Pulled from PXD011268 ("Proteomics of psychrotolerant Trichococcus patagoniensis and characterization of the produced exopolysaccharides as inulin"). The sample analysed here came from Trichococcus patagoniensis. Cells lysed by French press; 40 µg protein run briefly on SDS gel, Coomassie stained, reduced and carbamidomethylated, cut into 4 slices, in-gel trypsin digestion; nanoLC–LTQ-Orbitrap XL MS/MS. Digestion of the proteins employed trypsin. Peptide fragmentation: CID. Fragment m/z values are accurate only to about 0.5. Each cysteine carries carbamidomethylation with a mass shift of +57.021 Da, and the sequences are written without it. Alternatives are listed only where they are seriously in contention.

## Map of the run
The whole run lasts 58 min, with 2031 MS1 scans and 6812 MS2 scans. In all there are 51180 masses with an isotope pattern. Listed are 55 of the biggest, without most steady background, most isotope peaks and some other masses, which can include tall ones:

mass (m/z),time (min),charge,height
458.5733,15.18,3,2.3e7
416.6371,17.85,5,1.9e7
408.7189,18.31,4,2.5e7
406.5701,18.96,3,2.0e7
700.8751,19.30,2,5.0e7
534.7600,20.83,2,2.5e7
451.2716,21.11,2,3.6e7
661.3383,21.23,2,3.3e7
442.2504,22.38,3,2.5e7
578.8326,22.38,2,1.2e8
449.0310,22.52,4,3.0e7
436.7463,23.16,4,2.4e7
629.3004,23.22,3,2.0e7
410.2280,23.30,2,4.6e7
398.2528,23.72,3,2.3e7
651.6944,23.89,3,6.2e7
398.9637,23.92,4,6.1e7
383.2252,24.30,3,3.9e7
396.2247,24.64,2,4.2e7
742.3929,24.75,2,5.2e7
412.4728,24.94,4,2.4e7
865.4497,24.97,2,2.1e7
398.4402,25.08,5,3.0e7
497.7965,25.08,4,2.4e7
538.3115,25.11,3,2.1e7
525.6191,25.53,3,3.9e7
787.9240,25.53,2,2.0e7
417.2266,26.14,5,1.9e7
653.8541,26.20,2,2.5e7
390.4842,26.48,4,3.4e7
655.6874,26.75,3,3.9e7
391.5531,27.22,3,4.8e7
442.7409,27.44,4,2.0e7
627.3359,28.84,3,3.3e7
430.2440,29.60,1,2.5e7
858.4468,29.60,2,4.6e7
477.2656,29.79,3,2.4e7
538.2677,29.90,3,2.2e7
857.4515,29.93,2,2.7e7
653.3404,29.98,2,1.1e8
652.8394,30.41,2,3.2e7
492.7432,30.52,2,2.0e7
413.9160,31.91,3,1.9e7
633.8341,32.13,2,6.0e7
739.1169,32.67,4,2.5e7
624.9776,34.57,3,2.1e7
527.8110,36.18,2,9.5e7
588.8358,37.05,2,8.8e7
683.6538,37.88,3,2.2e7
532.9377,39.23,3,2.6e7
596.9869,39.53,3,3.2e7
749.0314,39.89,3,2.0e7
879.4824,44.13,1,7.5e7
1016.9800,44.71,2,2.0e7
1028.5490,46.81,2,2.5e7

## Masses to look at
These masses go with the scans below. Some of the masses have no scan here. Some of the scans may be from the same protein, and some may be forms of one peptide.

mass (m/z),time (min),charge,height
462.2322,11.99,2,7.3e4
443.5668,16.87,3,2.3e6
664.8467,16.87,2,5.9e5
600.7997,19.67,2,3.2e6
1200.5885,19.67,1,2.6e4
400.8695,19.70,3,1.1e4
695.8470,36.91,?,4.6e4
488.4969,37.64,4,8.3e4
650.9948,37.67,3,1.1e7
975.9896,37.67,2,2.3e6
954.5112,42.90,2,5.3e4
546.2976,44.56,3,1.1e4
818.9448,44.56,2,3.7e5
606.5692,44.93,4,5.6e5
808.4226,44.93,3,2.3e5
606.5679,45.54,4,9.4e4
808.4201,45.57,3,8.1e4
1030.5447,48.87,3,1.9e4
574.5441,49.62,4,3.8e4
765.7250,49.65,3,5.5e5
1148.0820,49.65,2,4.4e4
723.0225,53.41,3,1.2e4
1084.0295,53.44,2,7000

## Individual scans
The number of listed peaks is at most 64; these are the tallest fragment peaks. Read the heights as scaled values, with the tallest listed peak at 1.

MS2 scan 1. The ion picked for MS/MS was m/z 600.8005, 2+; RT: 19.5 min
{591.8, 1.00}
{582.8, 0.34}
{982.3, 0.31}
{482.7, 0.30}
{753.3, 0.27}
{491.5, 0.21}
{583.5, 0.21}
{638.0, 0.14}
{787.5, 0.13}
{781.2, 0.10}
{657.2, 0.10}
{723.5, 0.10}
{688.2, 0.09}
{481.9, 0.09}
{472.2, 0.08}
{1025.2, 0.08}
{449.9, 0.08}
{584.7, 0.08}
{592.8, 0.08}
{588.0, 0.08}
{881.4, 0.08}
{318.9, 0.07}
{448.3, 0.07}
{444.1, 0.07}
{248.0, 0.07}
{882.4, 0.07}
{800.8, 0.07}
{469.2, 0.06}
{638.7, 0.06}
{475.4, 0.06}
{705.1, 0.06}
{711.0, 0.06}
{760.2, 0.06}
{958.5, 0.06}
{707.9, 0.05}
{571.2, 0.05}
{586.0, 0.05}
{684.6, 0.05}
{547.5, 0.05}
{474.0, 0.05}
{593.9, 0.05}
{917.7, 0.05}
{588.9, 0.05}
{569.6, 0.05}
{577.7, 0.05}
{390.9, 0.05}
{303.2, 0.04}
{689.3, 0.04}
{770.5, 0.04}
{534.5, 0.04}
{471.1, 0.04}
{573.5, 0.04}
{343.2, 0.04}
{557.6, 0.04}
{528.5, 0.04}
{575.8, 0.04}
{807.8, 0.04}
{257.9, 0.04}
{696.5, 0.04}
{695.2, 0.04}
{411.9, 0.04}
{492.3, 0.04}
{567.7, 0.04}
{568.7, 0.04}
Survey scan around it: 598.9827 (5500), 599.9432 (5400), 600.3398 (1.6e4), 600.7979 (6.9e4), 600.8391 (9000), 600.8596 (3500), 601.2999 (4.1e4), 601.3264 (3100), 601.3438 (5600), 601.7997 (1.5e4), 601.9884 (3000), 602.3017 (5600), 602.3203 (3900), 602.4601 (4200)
Matched peaks:
mz,ion
248.0,y2
482.7,y9-H2O^2+
491.5,y9^2+
591.8,parent-H2O^2+
638.0,y6
753.3,y7
881.4,y8
982.3,y9
Best candidate: FATQDYGVATK [very high]
Protein: Amino acid ABC transporter substrate-binding protein (PAAT family) (C8U37_11425, A0A2T5IHG3)

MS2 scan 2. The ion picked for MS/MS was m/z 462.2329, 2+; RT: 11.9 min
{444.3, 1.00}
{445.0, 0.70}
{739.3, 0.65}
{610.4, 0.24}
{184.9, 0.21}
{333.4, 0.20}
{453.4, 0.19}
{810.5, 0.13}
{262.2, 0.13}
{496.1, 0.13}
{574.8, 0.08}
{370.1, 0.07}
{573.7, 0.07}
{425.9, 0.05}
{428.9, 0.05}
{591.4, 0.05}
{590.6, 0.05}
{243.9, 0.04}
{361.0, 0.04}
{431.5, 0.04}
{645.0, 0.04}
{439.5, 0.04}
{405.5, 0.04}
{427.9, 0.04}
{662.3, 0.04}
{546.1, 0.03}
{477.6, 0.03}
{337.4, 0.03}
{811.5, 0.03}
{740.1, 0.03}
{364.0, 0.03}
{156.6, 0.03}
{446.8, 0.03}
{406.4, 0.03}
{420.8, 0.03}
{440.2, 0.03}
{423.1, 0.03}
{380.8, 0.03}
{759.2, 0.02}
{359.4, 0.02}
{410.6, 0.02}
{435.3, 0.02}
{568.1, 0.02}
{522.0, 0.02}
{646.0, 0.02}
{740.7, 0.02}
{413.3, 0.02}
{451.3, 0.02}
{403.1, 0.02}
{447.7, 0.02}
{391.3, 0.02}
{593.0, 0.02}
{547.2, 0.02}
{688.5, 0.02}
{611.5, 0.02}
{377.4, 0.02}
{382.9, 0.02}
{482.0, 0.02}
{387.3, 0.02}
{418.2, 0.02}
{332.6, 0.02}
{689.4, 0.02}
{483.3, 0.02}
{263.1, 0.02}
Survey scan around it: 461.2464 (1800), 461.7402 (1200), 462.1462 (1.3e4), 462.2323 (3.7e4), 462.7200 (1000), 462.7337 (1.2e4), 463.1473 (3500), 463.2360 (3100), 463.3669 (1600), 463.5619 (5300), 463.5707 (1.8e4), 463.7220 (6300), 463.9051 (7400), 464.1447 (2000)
Matched peaks:
mz,ion
184.9,b2
262.2,y2
333.4,y3
453.4,parent-H2O^2+
496.1,y4
591.4,b5
610.4,y5
611.5,y5 isotope
662.3,b6
739.3,y6
810.5,y7
811.5,y7 isotope
Best candidate: LAENYASR [very high]
Protein: Probable multidrug resistance protein NorM (C8U37_11023, A0A2T5IJX0)

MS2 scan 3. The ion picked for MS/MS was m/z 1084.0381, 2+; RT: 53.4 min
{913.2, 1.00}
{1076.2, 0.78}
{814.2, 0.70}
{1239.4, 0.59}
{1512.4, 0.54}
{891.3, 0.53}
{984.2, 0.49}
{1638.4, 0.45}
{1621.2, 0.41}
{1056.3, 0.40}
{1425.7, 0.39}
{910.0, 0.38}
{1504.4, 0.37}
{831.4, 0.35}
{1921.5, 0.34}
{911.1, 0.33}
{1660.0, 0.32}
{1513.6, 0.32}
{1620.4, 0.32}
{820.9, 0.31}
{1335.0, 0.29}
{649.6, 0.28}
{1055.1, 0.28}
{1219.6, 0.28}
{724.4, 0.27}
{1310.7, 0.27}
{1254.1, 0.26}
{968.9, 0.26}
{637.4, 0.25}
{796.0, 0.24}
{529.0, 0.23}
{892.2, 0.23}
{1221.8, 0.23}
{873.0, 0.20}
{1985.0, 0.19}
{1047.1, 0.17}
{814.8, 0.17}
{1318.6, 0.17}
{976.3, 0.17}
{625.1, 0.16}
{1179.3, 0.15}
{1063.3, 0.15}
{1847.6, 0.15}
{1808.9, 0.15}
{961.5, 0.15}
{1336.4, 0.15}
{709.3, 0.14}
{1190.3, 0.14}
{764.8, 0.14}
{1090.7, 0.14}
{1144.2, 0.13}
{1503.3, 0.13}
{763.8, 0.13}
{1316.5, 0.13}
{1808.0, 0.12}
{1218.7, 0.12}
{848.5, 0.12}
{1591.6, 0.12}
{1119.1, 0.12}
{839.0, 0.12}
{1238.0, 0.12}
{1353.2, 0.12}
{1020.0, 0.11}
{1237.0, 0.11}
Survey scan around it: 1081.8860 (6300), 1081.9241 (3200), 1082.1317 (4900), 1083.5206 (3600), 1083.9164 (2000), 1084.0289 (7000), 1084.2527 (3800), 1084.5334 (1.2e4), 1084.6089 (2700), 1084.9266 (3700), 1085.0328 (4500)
Matched peaks:
mz,ion
529.0,y5
814.2,y8
839.0,b7-H2O
910.0,b8-H2O
913.2,y9
968.9,y17^2+
1076.2,y10
1237.0,b10-NH3
1239.4,y11
1254.1,b10
1310.7,y12
1353.2,b11
1425.7,y13
1512.4,y14
1513.6,y14 isotope
1620.4,b14-H2O
1638.4,b14
1921.5,b17
Best candidate: ETYNFSDAYYVDAVGLLVK [very high]
Protein: Amino acid ABC transporter substrate-binding protein (PAAT family) (C8U37_11425, A0A2T5IHG3)

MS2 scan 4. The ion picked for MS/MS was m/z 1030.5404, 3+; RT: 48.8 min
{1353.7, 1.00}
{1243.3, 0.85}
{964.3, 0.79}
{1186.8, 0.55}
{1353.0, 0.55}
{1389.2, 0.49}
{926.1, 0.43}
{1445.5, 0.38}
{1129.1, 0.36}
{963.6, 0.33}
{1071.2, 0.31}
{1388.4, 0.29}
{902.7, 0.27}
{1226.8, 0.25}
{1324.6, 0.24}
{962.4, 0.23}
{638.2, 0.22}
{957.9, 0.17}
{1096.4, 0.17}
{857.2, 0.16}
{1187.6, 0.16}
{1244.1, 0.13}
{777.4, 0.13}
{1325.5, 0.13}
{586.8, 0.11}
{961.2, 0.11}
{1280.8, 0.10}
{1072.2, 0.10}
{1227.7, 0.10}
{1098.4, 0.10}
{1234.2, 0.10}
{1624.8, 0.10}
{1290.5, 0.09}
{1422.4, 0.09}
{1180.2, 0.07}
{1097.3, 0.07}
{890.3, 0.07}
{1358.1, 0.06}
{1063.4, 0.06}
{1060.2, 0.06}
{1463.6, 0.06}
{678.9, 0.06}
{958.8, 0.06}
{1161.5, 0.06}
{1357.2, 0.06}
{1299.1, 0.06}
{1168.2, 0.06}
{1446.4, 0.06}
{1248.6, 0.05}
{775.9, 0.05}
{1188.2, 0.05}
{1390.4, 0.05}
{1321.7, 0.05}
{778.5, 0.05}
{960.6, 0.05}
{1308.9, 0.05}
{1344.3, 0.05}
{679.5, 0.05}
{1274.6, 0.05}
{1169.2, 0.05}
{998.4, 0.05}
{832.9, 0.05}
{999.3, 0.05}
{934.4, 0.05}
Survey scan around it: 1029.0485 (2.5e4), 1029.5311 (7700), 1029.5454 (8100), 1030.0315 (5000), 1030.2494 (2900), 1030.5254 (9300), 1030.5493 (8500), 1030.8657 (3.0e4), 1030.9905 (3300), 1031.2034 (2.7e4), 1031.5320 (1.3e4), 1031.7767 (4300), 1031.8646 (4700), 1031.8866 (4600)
Matched peaks:
mz,ion
638.2,y6
678.9,y12^2+
857.2,y15^2+
902.7,y24^3+
926.1,y25^3+
1096.4,b20-H2O^2+ or b20-NH3^2+
1129.1,y20^2+
1186.8,y21^2+
1226.8,b22^2+
1234.2,y22-H2O^2+
1243.3,y22^2+
1299.1,b23-H2O^2+
1324.6,y23^2+
1344.3,y24-H2O^2+
1353.0,y24^2+
1389.2,y25^2+
1445.5,y26^2+
Best candidate: SILAGYLDDSTQILKDRFATQDYGVATK [high]
Protein: Amino acid ABC transporter substrate-binding protein (PAAT family) (C8U37_11425, A0A2T5IHG3)

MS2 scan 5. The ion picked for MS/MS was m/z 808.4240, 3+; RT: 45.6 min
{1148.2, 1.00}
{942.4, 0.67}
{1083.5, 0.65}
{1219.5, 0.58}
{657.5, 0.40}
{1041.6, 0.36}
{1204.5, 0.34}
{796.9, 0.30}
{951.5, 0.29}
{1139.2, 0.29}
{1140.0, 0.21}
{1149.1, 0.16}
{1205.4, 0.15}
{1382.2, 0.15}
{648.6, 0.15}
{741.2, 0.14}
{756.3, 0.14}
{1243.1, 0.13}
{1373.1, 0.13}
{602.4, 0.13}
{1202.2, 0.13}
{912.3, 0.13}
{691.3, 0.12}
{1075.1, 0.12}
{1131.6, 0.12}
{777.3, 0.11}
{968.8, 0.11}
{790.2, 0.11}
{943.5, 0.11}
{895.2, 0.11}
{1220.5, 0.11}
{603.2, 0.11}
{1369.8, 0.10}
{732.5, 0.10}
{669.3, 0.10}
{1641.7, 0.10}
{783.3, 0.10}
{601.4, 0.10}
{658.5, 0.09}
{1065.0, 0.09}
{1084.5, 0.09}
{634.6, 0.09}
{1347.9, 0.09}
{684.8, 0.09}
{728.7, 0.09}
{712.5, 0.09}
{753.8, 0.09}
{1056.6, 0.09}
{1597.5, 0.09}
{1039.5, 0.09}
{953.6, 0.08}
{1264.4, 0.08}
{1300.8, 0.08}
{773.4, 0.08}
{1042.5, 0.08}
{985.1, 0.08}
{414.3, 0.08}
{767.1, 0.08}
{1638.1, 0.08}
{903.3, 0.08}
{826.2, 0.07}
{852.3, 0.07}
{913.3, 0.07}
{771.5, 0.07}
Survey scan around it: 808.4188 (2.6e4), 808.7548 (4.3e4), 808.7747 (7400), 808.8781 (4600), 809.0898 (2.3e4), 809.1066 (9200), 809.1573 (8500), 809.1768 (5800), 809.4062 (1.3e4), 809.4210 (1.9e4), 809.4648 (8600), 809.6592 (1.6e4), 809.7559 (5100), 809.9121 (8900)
Matched peaks:
mz,ion
414.3,y8^2+
634.6,y17^3+
657.5,y6
658.5,y6 isotope
684.8,y12^2+
741.2,b12^2+
756.3,y7
777.3,y14^2+
783.3,b6
852.3,b7-H2O
903.3,b16-H2O^2+
912.3,b16^2+
942.4,y9
943.5,y9 isotope
951.5,y17^2+
968.8,b17^2+
985.1,b8
1041.6,y10
1042.5,y10 isotope
1075.1,b19^2+
1083.5,y19^2+
1139.2,b20^2+ or y20-H2O^2+
1148.2,y20^2+
1204.5,y11
1205.4,y11 isotope
1219.5,b10
1220.5,b10 isotope
Best candidate: KETYNFSDAYYVDAVGLLVKK [very high]
Protein: Amino acid ABC transporter substrate-binding protein (PAAT family) (C8U37_11425, A0A2T5IHG3)

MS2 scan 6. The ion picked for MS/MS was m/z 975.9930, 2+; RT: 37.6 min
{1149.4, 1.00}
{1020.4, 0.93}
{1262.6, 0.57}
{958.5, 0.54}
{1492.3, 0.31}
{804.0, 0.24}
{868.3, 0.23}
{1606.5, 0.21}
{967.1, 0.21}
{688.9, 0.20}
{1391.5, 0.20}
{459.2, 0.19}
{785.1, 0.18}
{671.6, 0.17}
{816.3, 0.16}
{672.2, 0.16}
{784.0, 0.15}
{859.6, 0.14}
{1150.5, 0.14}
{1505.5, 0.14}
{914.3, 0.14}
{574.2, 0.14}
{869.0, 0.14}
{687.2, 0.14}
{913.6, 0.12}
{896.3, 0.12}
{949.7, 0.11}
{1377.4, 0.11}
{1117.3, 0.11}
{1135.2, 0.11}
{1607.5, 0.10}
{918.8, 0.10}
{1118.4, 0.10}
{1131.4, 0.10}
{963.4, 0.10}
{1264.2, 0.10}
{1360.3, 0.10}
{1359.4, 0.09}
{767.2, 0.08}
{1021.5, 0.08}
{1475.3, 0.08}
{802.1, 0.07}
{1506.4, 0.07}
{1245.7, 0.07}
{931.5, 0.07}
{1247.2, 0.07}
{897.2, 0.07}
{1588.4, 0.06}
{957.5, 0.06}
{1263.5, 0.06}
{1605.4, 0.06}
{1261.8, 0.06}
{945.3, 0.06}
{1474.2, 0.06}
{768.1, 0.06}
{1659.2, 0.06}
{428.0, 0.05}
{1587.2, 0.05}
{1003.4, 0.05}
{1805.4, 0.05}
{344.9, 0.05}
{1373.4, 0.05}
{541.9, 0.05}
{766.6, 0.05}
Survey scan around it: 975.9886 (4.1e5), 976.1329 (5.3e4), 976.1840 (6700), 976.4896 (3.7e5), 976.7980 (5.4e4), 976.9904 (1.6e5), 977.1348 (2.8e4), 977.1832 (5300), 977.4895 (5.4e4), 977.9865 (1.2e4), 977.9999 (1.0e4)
Matched peaks:
mz,ion
344.9,b3
428.0,b4-H2O
459.2,y4
541.9,b5-H2O
574.2,y5
687.2,y6
785.1,b7-NH3
802.1,b7
804.0,y14^2+
816.3,y7
868.3,y15^2+
914.3,b8-NH3
918.8,y16^2+
945.3,y8-H2O
963.4,y8
967.1,parent-H2O^2+
1003.4,y9-NH3
1020.4,y9
1021.5,y9 isotope
1117.3,b10-H2O
1131.4,y10-H2O
1135.2,b10
1149.4,y10
1150.5,y10 isotope
1262.6,y11
1263.5,y11 isotope
1264.2,b11
1359.4,b12-H2O
1373.4,y12-H2O
1377.4,b12
1391.5,y12
1505.5,y13
1506.4,y13 isotope
1588.4,b14-NH3
1606.5,y14
1607.5,y14 isotope
Best candidate: NTETNEIEGFEIDIAKK [very high]
Protein: Amino acid ABC transporter substrate-binding protein (PAAT family) (C8U37_11425, A0A2T5IHG3)

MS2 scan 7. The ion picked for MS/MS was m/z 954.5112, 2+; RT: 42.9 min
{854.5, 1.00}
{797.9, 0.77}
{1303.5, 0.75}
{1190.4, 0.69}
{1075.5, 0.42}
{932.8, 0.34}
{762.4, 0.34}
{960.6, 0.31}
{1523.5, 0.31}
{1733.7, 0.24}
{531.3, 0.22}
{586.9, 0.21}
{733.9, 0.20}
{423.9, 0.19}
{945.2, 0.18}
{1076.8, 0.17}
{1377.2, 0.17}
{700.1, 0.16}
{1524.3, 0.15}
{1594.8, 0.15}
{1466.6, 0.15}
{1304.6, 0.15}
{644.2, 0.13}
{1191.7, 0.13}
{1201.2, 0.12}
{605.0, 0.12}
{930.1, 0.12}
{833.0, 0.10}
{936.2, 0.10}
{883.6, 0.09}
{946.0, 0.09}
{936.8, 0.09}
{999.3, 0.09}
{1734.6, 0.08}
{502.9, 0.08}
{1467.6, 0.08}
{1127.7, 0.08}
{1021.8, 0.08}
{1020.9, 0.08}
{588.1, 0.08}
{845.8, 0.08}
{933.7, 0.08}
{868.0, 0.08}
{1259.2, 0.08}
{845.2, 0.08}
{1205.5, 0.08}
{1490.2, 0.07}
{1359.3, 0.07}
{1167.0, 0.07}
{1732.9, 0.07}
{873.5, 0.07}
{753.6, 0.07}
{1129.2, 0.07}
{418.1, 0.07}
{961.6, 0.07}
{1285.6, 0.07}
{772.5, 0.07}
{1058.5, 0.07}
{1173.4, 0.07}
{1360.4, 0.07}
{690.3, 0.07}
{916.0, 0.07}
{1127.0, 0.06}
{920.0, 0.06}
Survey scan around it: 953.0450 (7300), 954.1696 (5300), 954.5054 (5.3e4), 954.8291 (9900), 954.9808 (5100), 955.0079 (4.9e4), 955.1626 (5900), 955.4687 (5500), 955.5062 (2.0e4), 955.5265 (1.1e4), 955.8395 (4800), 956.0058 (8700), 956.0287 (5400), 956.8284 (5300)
Relative to scan 4, the neutral mass is about 1181.59 Da lighter. Shifted by that mass, divided by the ion's charge: scan 4's y23^2+ to 733.9 (y12^2+ here), y24^2+ to 762.4 (y13^2+ here), y25^2+ to 797.9 (y14^2+ here), y26^2+ to 854.5 (y15^2+ here).
Matched peaks:
mz,ion
418.1,y3
423.9,b5-H2O
531.3,y4
586.9,y10-H2O^2+ or b6-H2O
605.0,b6
644.2,y5
690.3,a7
700.1,b7-H2O
733.9,y12^2+
762.4,y13^2+
772.5,y6
797.9,y14^2+
854.5,y15^2+
873.5,y7
945.2,parent-H2O^2+
960.6,y8
961.6,y8 isotope
1058.5,y9-NH3
1075.5,y9
1173.4,y10-NH3
1190.4,y10
1285.6,y11-H2O
1303.5,y11
1304.6,y11 isotope
1466.6,y12
1467.6,y12 isotope
1523.5,y13
1524.3,y13 isotope
1594.8,y14
1733.7,b16
1734.6,b16 isotope
Best candidate: SILAGYLDDSTQILKDR [very high]
Protein: Amino acid ABC transporter substrate-binding protein (PAAT family) (C8U37_11425, A0A2T5IHG3)

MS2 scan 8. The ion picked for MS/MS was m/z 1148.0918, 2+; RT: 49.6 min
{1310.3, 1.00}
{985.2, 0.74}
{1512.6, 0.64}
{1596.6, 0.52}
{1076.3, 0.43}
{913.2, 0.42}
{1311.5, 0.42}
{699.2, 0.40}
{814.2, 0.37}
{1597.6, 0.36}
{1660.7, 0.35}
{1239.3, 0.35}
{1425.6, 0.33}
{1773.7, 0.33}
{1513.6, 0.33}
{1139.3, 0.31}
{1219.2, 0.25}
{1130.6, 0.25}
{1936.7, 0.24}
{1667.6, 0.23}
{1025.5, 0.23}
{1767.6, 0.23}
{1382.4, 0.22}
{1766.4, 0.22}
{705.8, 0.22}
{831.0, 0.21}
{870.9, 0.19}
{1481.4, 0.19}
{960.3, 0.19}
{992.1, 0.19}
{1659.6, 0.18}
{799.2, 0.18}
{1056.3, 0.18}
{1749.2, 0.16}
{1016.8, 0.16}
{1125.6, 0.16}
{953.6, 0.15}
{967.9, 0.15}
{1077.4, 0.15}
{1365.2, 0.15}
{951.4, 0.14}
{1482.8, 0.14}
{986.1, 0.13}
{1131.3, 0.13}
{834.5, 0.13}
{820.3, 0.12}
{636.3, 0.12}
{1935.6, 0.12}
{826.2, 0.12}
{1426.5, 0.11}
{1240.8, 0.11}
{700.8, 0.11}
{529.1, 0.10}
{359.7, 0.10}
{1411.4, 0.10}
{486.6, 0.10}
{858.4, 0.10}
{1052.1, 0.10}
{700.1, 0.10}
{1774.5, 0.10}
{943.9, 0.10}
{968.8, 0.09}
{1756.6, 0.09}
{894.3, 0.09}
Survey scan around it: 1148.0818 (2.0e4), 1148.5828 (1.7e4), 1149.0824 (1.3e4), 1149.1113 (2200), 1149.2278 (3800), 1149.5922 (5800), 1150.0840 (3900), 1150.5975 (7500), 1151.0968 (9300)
Against scan 5, the neutral mass is about 128.08 Da lighter. Recurring here: scan 5's b8 and b10. Shifted by that mass: scan 5's y6 to 529.1 (y5 here), y9 to 814.2 (y8 here), y10 to 913.2 (y9 here), y11 to 1076.3 (y10 here).
Matched peaks:
mz,ion
529.1,y5
636.3,b5
699.2,y7
700.1,y7 isotope
814.2,y8
913.2,y9
985.2,b8
986.1,b8 isotope
1025.5,b18^2+
1056.3,b9
1076.3,y10
1077.4,y10 isotope
1139.3,parent-H2O^2+
1219.2,b10
1239.3,y11
1310.3,y12
1311.5,y12 isotope
1365.2,b11-NH3
1382.4,b11
1425.6,y13
1426.5,y13 isotope
1481.4,b12
1512.6,y14
1513.6,y14 isotope
1596.6,b13
1597.6,b13 isotope
1659.6,y15
1667.6,b14
1756.6,y16-NH3
1766.4,b15
1767.6,b15 isotope
1773.7,y16
1774.5,y16 isotope
1936.7,y17 or b17
Best candidate: KETYNFSDAYYVDAVGLLVK [very high]
Protein: Amino acid ABC transporter substrate-binding protein (PAAT family) (C8U37_11425, A0A2T5IHG3)

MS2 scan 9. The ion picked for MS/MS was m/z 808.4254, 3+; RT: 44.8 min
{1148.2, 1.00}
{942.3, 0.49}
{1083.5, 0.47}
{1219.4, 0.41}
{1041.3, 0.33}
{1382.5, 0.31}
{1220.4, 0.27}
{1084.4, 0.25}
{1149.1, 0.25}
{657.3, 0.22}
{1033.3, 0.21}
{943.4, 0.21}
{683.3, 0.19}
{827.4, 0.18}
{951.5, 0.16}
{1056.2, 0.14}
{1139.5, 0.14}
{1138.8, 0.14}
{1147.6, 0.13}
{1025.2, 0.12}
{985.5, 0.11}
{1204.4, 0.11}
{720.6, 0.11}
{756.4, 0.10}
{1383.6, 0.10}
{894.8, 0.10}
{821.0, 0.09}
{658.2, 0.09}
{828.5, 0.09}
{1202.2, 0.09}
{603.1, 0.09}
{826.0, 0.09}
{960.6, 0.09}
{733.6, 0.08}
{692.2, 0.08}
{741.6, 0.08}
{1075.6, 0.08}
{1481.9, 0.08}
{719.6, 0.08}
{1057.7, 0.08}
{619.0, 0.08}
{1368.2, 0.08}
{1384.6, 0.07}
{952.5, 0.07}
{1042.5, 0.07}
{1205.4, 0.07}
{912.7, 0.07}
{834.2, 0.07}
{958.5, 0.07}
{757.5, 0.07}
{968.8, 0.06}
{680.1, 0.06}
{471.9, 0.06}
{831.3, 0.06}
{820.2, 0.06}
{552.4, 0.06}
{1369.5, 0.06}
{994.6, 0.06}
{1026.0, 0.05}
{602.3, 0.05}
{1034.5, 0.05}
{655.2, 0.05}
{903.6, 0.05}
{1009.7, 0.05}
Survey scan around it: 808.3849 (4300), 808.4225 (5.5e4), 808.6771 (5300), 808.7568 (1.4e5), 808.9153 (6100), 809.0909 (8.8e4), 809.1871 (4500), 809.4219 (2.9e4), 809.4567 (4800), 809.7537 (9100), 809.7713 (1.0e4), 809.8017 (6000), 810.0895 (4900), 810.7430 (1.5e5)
The same precursor as scan 5. Recurring here: scan 5's y6, y7, y9, y10, y11, y17^2+, y19^2+ and y20^2+.
Matched peaks:
mz,ion
603.1,y11^2+
619.0,b5-NH3
657.3,y6
658.2,y6 isotope
756.4,y7
757.5,y7 isotope
821.0,y15^2+
827.4,y8
828.5,y8 isotope
834.2,b14^2+
894.8,y16^2+
942.3,y9
943.4,y9 isotope
951.5,y17^2+
968.8,b17^2+
985.5,b8
1025.2,b18^2+
1033.3,y18^2+
1041.3,y10
1056.2,b9
1083.5,y19^2+
1138.8,b20^2+ or y20-H2O^2+
1148.2,y20^2+
1204.4,y11
1205.4,y11 isotope
1219.4,b10
1220.4,b10 isotope
1382.5,b11
1383.6,b11 isotope
Best candidate: KETYNFSDAYYVDAVGLLVKK [very high]
Protein: Amino acid ABC transporter substrate-binding protein (PAAT family) (C8U37_11425, A0A2T5IHG3)

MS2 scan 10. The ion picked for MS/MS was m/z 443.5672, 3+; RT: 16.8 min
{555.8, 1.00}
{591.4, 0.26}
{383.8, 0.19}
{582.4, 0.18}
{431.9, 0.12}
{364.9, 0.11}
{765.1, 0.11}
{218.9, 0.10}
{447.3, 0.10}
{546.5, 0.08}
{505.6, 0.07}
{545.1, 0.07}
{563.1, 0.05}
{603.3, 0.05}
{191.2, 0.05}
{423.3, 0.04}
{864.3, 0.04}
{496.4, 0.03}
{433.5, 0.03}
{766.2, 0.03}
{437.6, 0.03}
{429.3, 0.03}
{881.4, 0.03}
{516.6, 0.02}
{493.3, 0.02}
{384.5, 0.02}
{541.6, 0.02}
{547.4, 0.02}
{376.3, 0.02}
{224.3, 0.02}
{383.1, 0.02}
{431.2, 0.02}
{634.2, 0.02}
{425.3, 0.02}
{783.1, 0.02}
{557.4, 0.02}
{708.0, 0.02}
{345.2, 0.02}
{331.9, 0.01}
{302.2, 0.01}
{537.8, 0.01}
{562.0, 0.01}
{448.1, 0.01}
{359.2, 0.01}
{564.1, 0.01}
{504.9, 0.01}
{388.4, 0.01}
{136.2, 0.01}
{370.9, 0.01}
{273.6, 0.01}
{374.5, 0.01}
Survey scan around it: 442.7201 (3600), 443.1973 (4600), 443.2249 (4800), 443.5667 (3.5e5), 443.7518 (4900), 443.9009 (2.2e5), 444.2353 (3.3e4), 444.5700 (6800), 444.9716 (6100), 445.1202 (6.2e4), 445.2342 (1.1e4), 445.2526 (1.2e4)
Compared with scan 1, this peptide measures about 128.09 Da heavier. Moved by the same mass, divided by the ion's charge: scan 1's y2 to 376.3 (y3 here), y7 to 881.4 (y8 here), y9^2+ to 555.8 (y10^2+ here).
Matched peaks:
mz,ion
191.2,a2
218.9,b2
224.3,y4^2+
364.9,y10-H2O^3+
376.3,y3
383.1,b7-H2O^2+
383.8,y7^2+
429.3,y4-H2O
437.6,parent-H2O^3+
447.3,y4
505.6,y9^2+
545.1,b5-H2O
546.5,y5
547.4,y5 isotope
555.8,y10^2+
563.1,b5
564.1,b5 isotope
582.4,y11-H2O^2+
591.4,y11^2+
603.3,y6
881.4,y8
Best candidate: FATQDYGVATKK [very high]
Protein: Amino acid ABC transporter substrate-binding protein (PAAT family) (C8U37_11425, A0A2T5IHG3)

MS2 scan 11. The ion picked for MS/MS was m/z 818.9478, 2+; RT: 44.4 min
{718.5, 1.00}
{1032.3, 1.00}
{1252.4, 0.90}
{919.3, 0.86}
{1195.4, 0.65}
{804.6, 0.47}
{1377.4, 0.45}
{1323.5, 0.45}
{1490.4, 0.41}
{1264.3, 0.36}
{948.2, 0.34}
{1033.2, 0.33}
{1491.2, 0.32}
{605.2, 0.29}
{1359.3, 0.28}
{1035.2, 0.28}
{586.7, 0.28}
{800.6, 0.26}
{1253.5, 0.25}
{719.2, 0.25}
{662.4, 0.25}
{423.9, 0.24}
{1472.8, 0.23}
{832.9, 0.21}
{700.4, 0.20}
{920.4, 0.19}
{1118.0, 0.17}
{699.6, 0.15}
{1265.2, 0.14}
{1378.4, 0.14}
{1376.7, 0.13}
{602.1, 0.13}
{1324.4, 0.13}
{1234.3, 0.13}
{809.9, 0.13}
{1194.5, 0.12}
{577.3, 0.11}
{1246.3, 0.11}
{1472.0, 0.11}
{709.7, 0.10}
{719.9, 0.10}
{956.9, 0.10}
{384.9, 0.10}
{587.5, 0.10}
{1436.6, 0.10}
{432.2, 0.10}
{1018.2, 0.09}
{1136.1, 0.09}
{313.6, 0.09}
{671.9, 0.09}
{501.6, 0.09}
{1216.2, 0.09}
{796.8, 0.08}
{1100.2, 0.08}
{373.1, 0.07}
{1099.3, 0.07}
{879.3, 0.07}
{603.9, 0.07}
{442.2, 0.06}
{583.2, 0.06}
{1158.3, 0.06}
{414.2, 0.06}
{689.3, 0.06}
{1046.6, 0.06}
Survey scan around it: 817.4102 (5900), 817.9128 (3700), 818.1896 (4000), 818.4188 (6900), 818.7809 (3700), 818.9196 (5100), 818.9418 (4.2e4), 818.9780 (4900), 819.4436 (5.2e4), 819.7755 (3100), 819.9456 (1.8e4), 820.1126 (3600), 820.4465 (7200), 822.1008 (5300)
Compared with scan 7, this peptide measures about 271.13 Da lighter. Recurring here: scan 7's b6. Shifted by that mass: that scan's y5 to 373.1 (y3 here), y7 to 602.1 (y5 here), y8 to 689.3 (y6 here), y9 to 804.6 (y7 here), y10 to 919.3 (y8 here).
Matched peaks:
mz,ion
373.1,y3
384.9,b4
414.2,a5
423.9,b5-H2O
442.2,b5
577.3,a6
602.1,y5
605.2,b6
662.4,y12^2+
689.3,y6
718.5,y13^2+ or b7
804.6,y7
809.9,parent-H2O^2+
919.3,y8
920.4,y8 isotope
948.2,b9
1032.3,y9
1033.2,y9 isotope
1035.2,b10
1136.1,b11
1195.4,y10
1234.3,y11-H2O
1246.3,b12-H2O
1252.4,y11
1253.5,y11 isotope
1264.3,b12
1265.2,b12 isotope
1323.5,y12
1324.4,y12 isotope
1377.4,b13
1378.4,b13 isotope
1436.6,y13
1490.4,b14
1491.2,b14 isotope
Best candidate: SILAGYLDDSTQILK [very high]
Protein: Amino acid ABC transporter substrate-binding protein (PAAT family) (C8U37_11425, A0A2T5IHG3)

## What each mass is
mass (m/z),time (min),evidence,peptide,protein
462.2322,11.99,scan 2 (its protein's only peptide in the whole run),LAENYASR,Probable multidrug resistance protein NorM (A0A2T5IJX0) (rests on one peptide)
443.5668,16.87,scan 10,FATQDYGVATKK,Amino acid ABC transporter substrate-binding protein (PAAT family) (A0A2T5IHG3)
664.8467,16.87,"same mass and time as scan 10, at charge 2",FATQDYGVATKK,Amino acid ABC transporter substrate-binding protein (PAAT family) (A0A2T5IHG3)
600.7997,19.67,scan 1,FATQDYGVATK,Amino acid ABC transporter substrate-binding protein (PAAT family) (A0A2T5IHG3)
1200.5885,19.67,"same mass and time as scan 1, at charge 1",FATQDYGVATK,Amino acid ABC transporter substrate-binding protein (PAAT family) (A0A2T5IHG3)
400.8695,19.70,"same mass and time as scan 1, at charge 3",FATQDYGVATK,Amino acid ABC transporter substrate-binding protein (PAAT family) (A0A2T5IHG3)
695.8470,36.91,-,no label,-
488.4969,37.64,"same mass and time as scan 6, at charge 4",NTETNEIEGFEIDIAKK,Amino acid ABC transporter substrate-binding protein (PAAT family) (A0A2T5IHG3)
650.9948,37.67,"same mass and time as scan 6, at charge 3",NTETNEIEGFEIDIAKK,Amino acid ABC transporter substrate-binding protein (PAAT family) (A0A2T5IHG3)
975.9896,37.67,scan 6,NTETNEIEGFEIDIAKK,Amino acid ABC transporter substrate-binding protein (PAAT family) (A0A2T5IHG3)
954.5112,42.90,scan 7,SILAGYLDDSTQILKDR,Amino acid ABC transporter substrate-binding protein (PAAT family) (A0A2T5IHG3)
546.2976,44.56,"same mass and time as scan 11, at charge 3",SILAGYLDDSTQILK,Amino acid ABC transporter substrate-binding protein (PAAT family) (A0A2T5IHG3)
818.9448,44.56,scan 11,SILAGYLDDSTQILK,Amino acid ABC transporter substrate-binding protein (PAAT family) (A0A2T5IHG3)
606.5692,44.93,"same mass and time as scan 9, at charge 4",KETYNFSDAYYVDAVGLLVKK,Amino acid ABC transporter substrate-binding protein (PAAT family) (A0A2T5IHG3)
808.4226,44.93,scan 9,KETYNFSDAYYVDAVGLLVKK,Amino acid ABC transporter substrate-binding protein (PAAT family) (A0A2T5IHG3)
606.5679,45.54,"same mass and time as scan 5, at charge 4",KETYNFSDAYYVDAVGLLVKK,Amino acid ABC transporter substrate-binding protein (PAAT family) (A0A2T5IHG3)
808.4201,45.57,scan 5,KETYNFSDAYYVDAVGLLVKK,Amino acid ABC transporter substrate-binding protein (PAAT family) (A0A2T5IHG3)
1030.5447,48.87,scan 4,SILAGYLDDSTQILKDRFATQDYGVATK,Amino acid ABC transporter substrate-binding protein (PAAT family) (A0A2T5IHG3)
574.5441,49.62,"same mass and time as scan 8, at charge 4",KETYNFSDAYYVDAVGLLVK,Amino acid ABC transporter substrate-binding protein (PAAT family) (A0A2T5IHG3)
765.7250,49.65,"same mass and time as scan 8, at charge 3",KETYNFSDAYYVDAVGLLVK,Amino acid ABC transporter substrate-binding protein (PAAT family) (A0A2T5IHG3)
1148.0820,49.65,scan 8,KETYNFSDAYYVDAVGLLVK,Amino acid ABC transporter substrate-binding protein (PAAT family) (A0A2T5IHG3)
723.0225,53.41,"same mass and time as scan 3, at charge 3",ETYNFSDAYYVDAVGLLVK,Amino acid ABC transporter substrate-binding protein (PAAT family) (A0A2T5IHG3)
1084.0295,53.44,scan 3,ETYNFSDAYYVDAVGLLVK,Amino acid ABC transporter substrate-binding protein (PAAT family) (A0A2T5IHG3)

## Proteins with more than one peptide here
- Scans 1, 3, 4, 5, 6, 7, 8, 9, 10 and 11: 9 peptides of Amino acid ABC transporter substrate-binding protein (PAAT family) (C8U37_11425, A0A2T5IHG3). These scans cover residues 69-85, 130-150 and 216-244 of its 277 residues.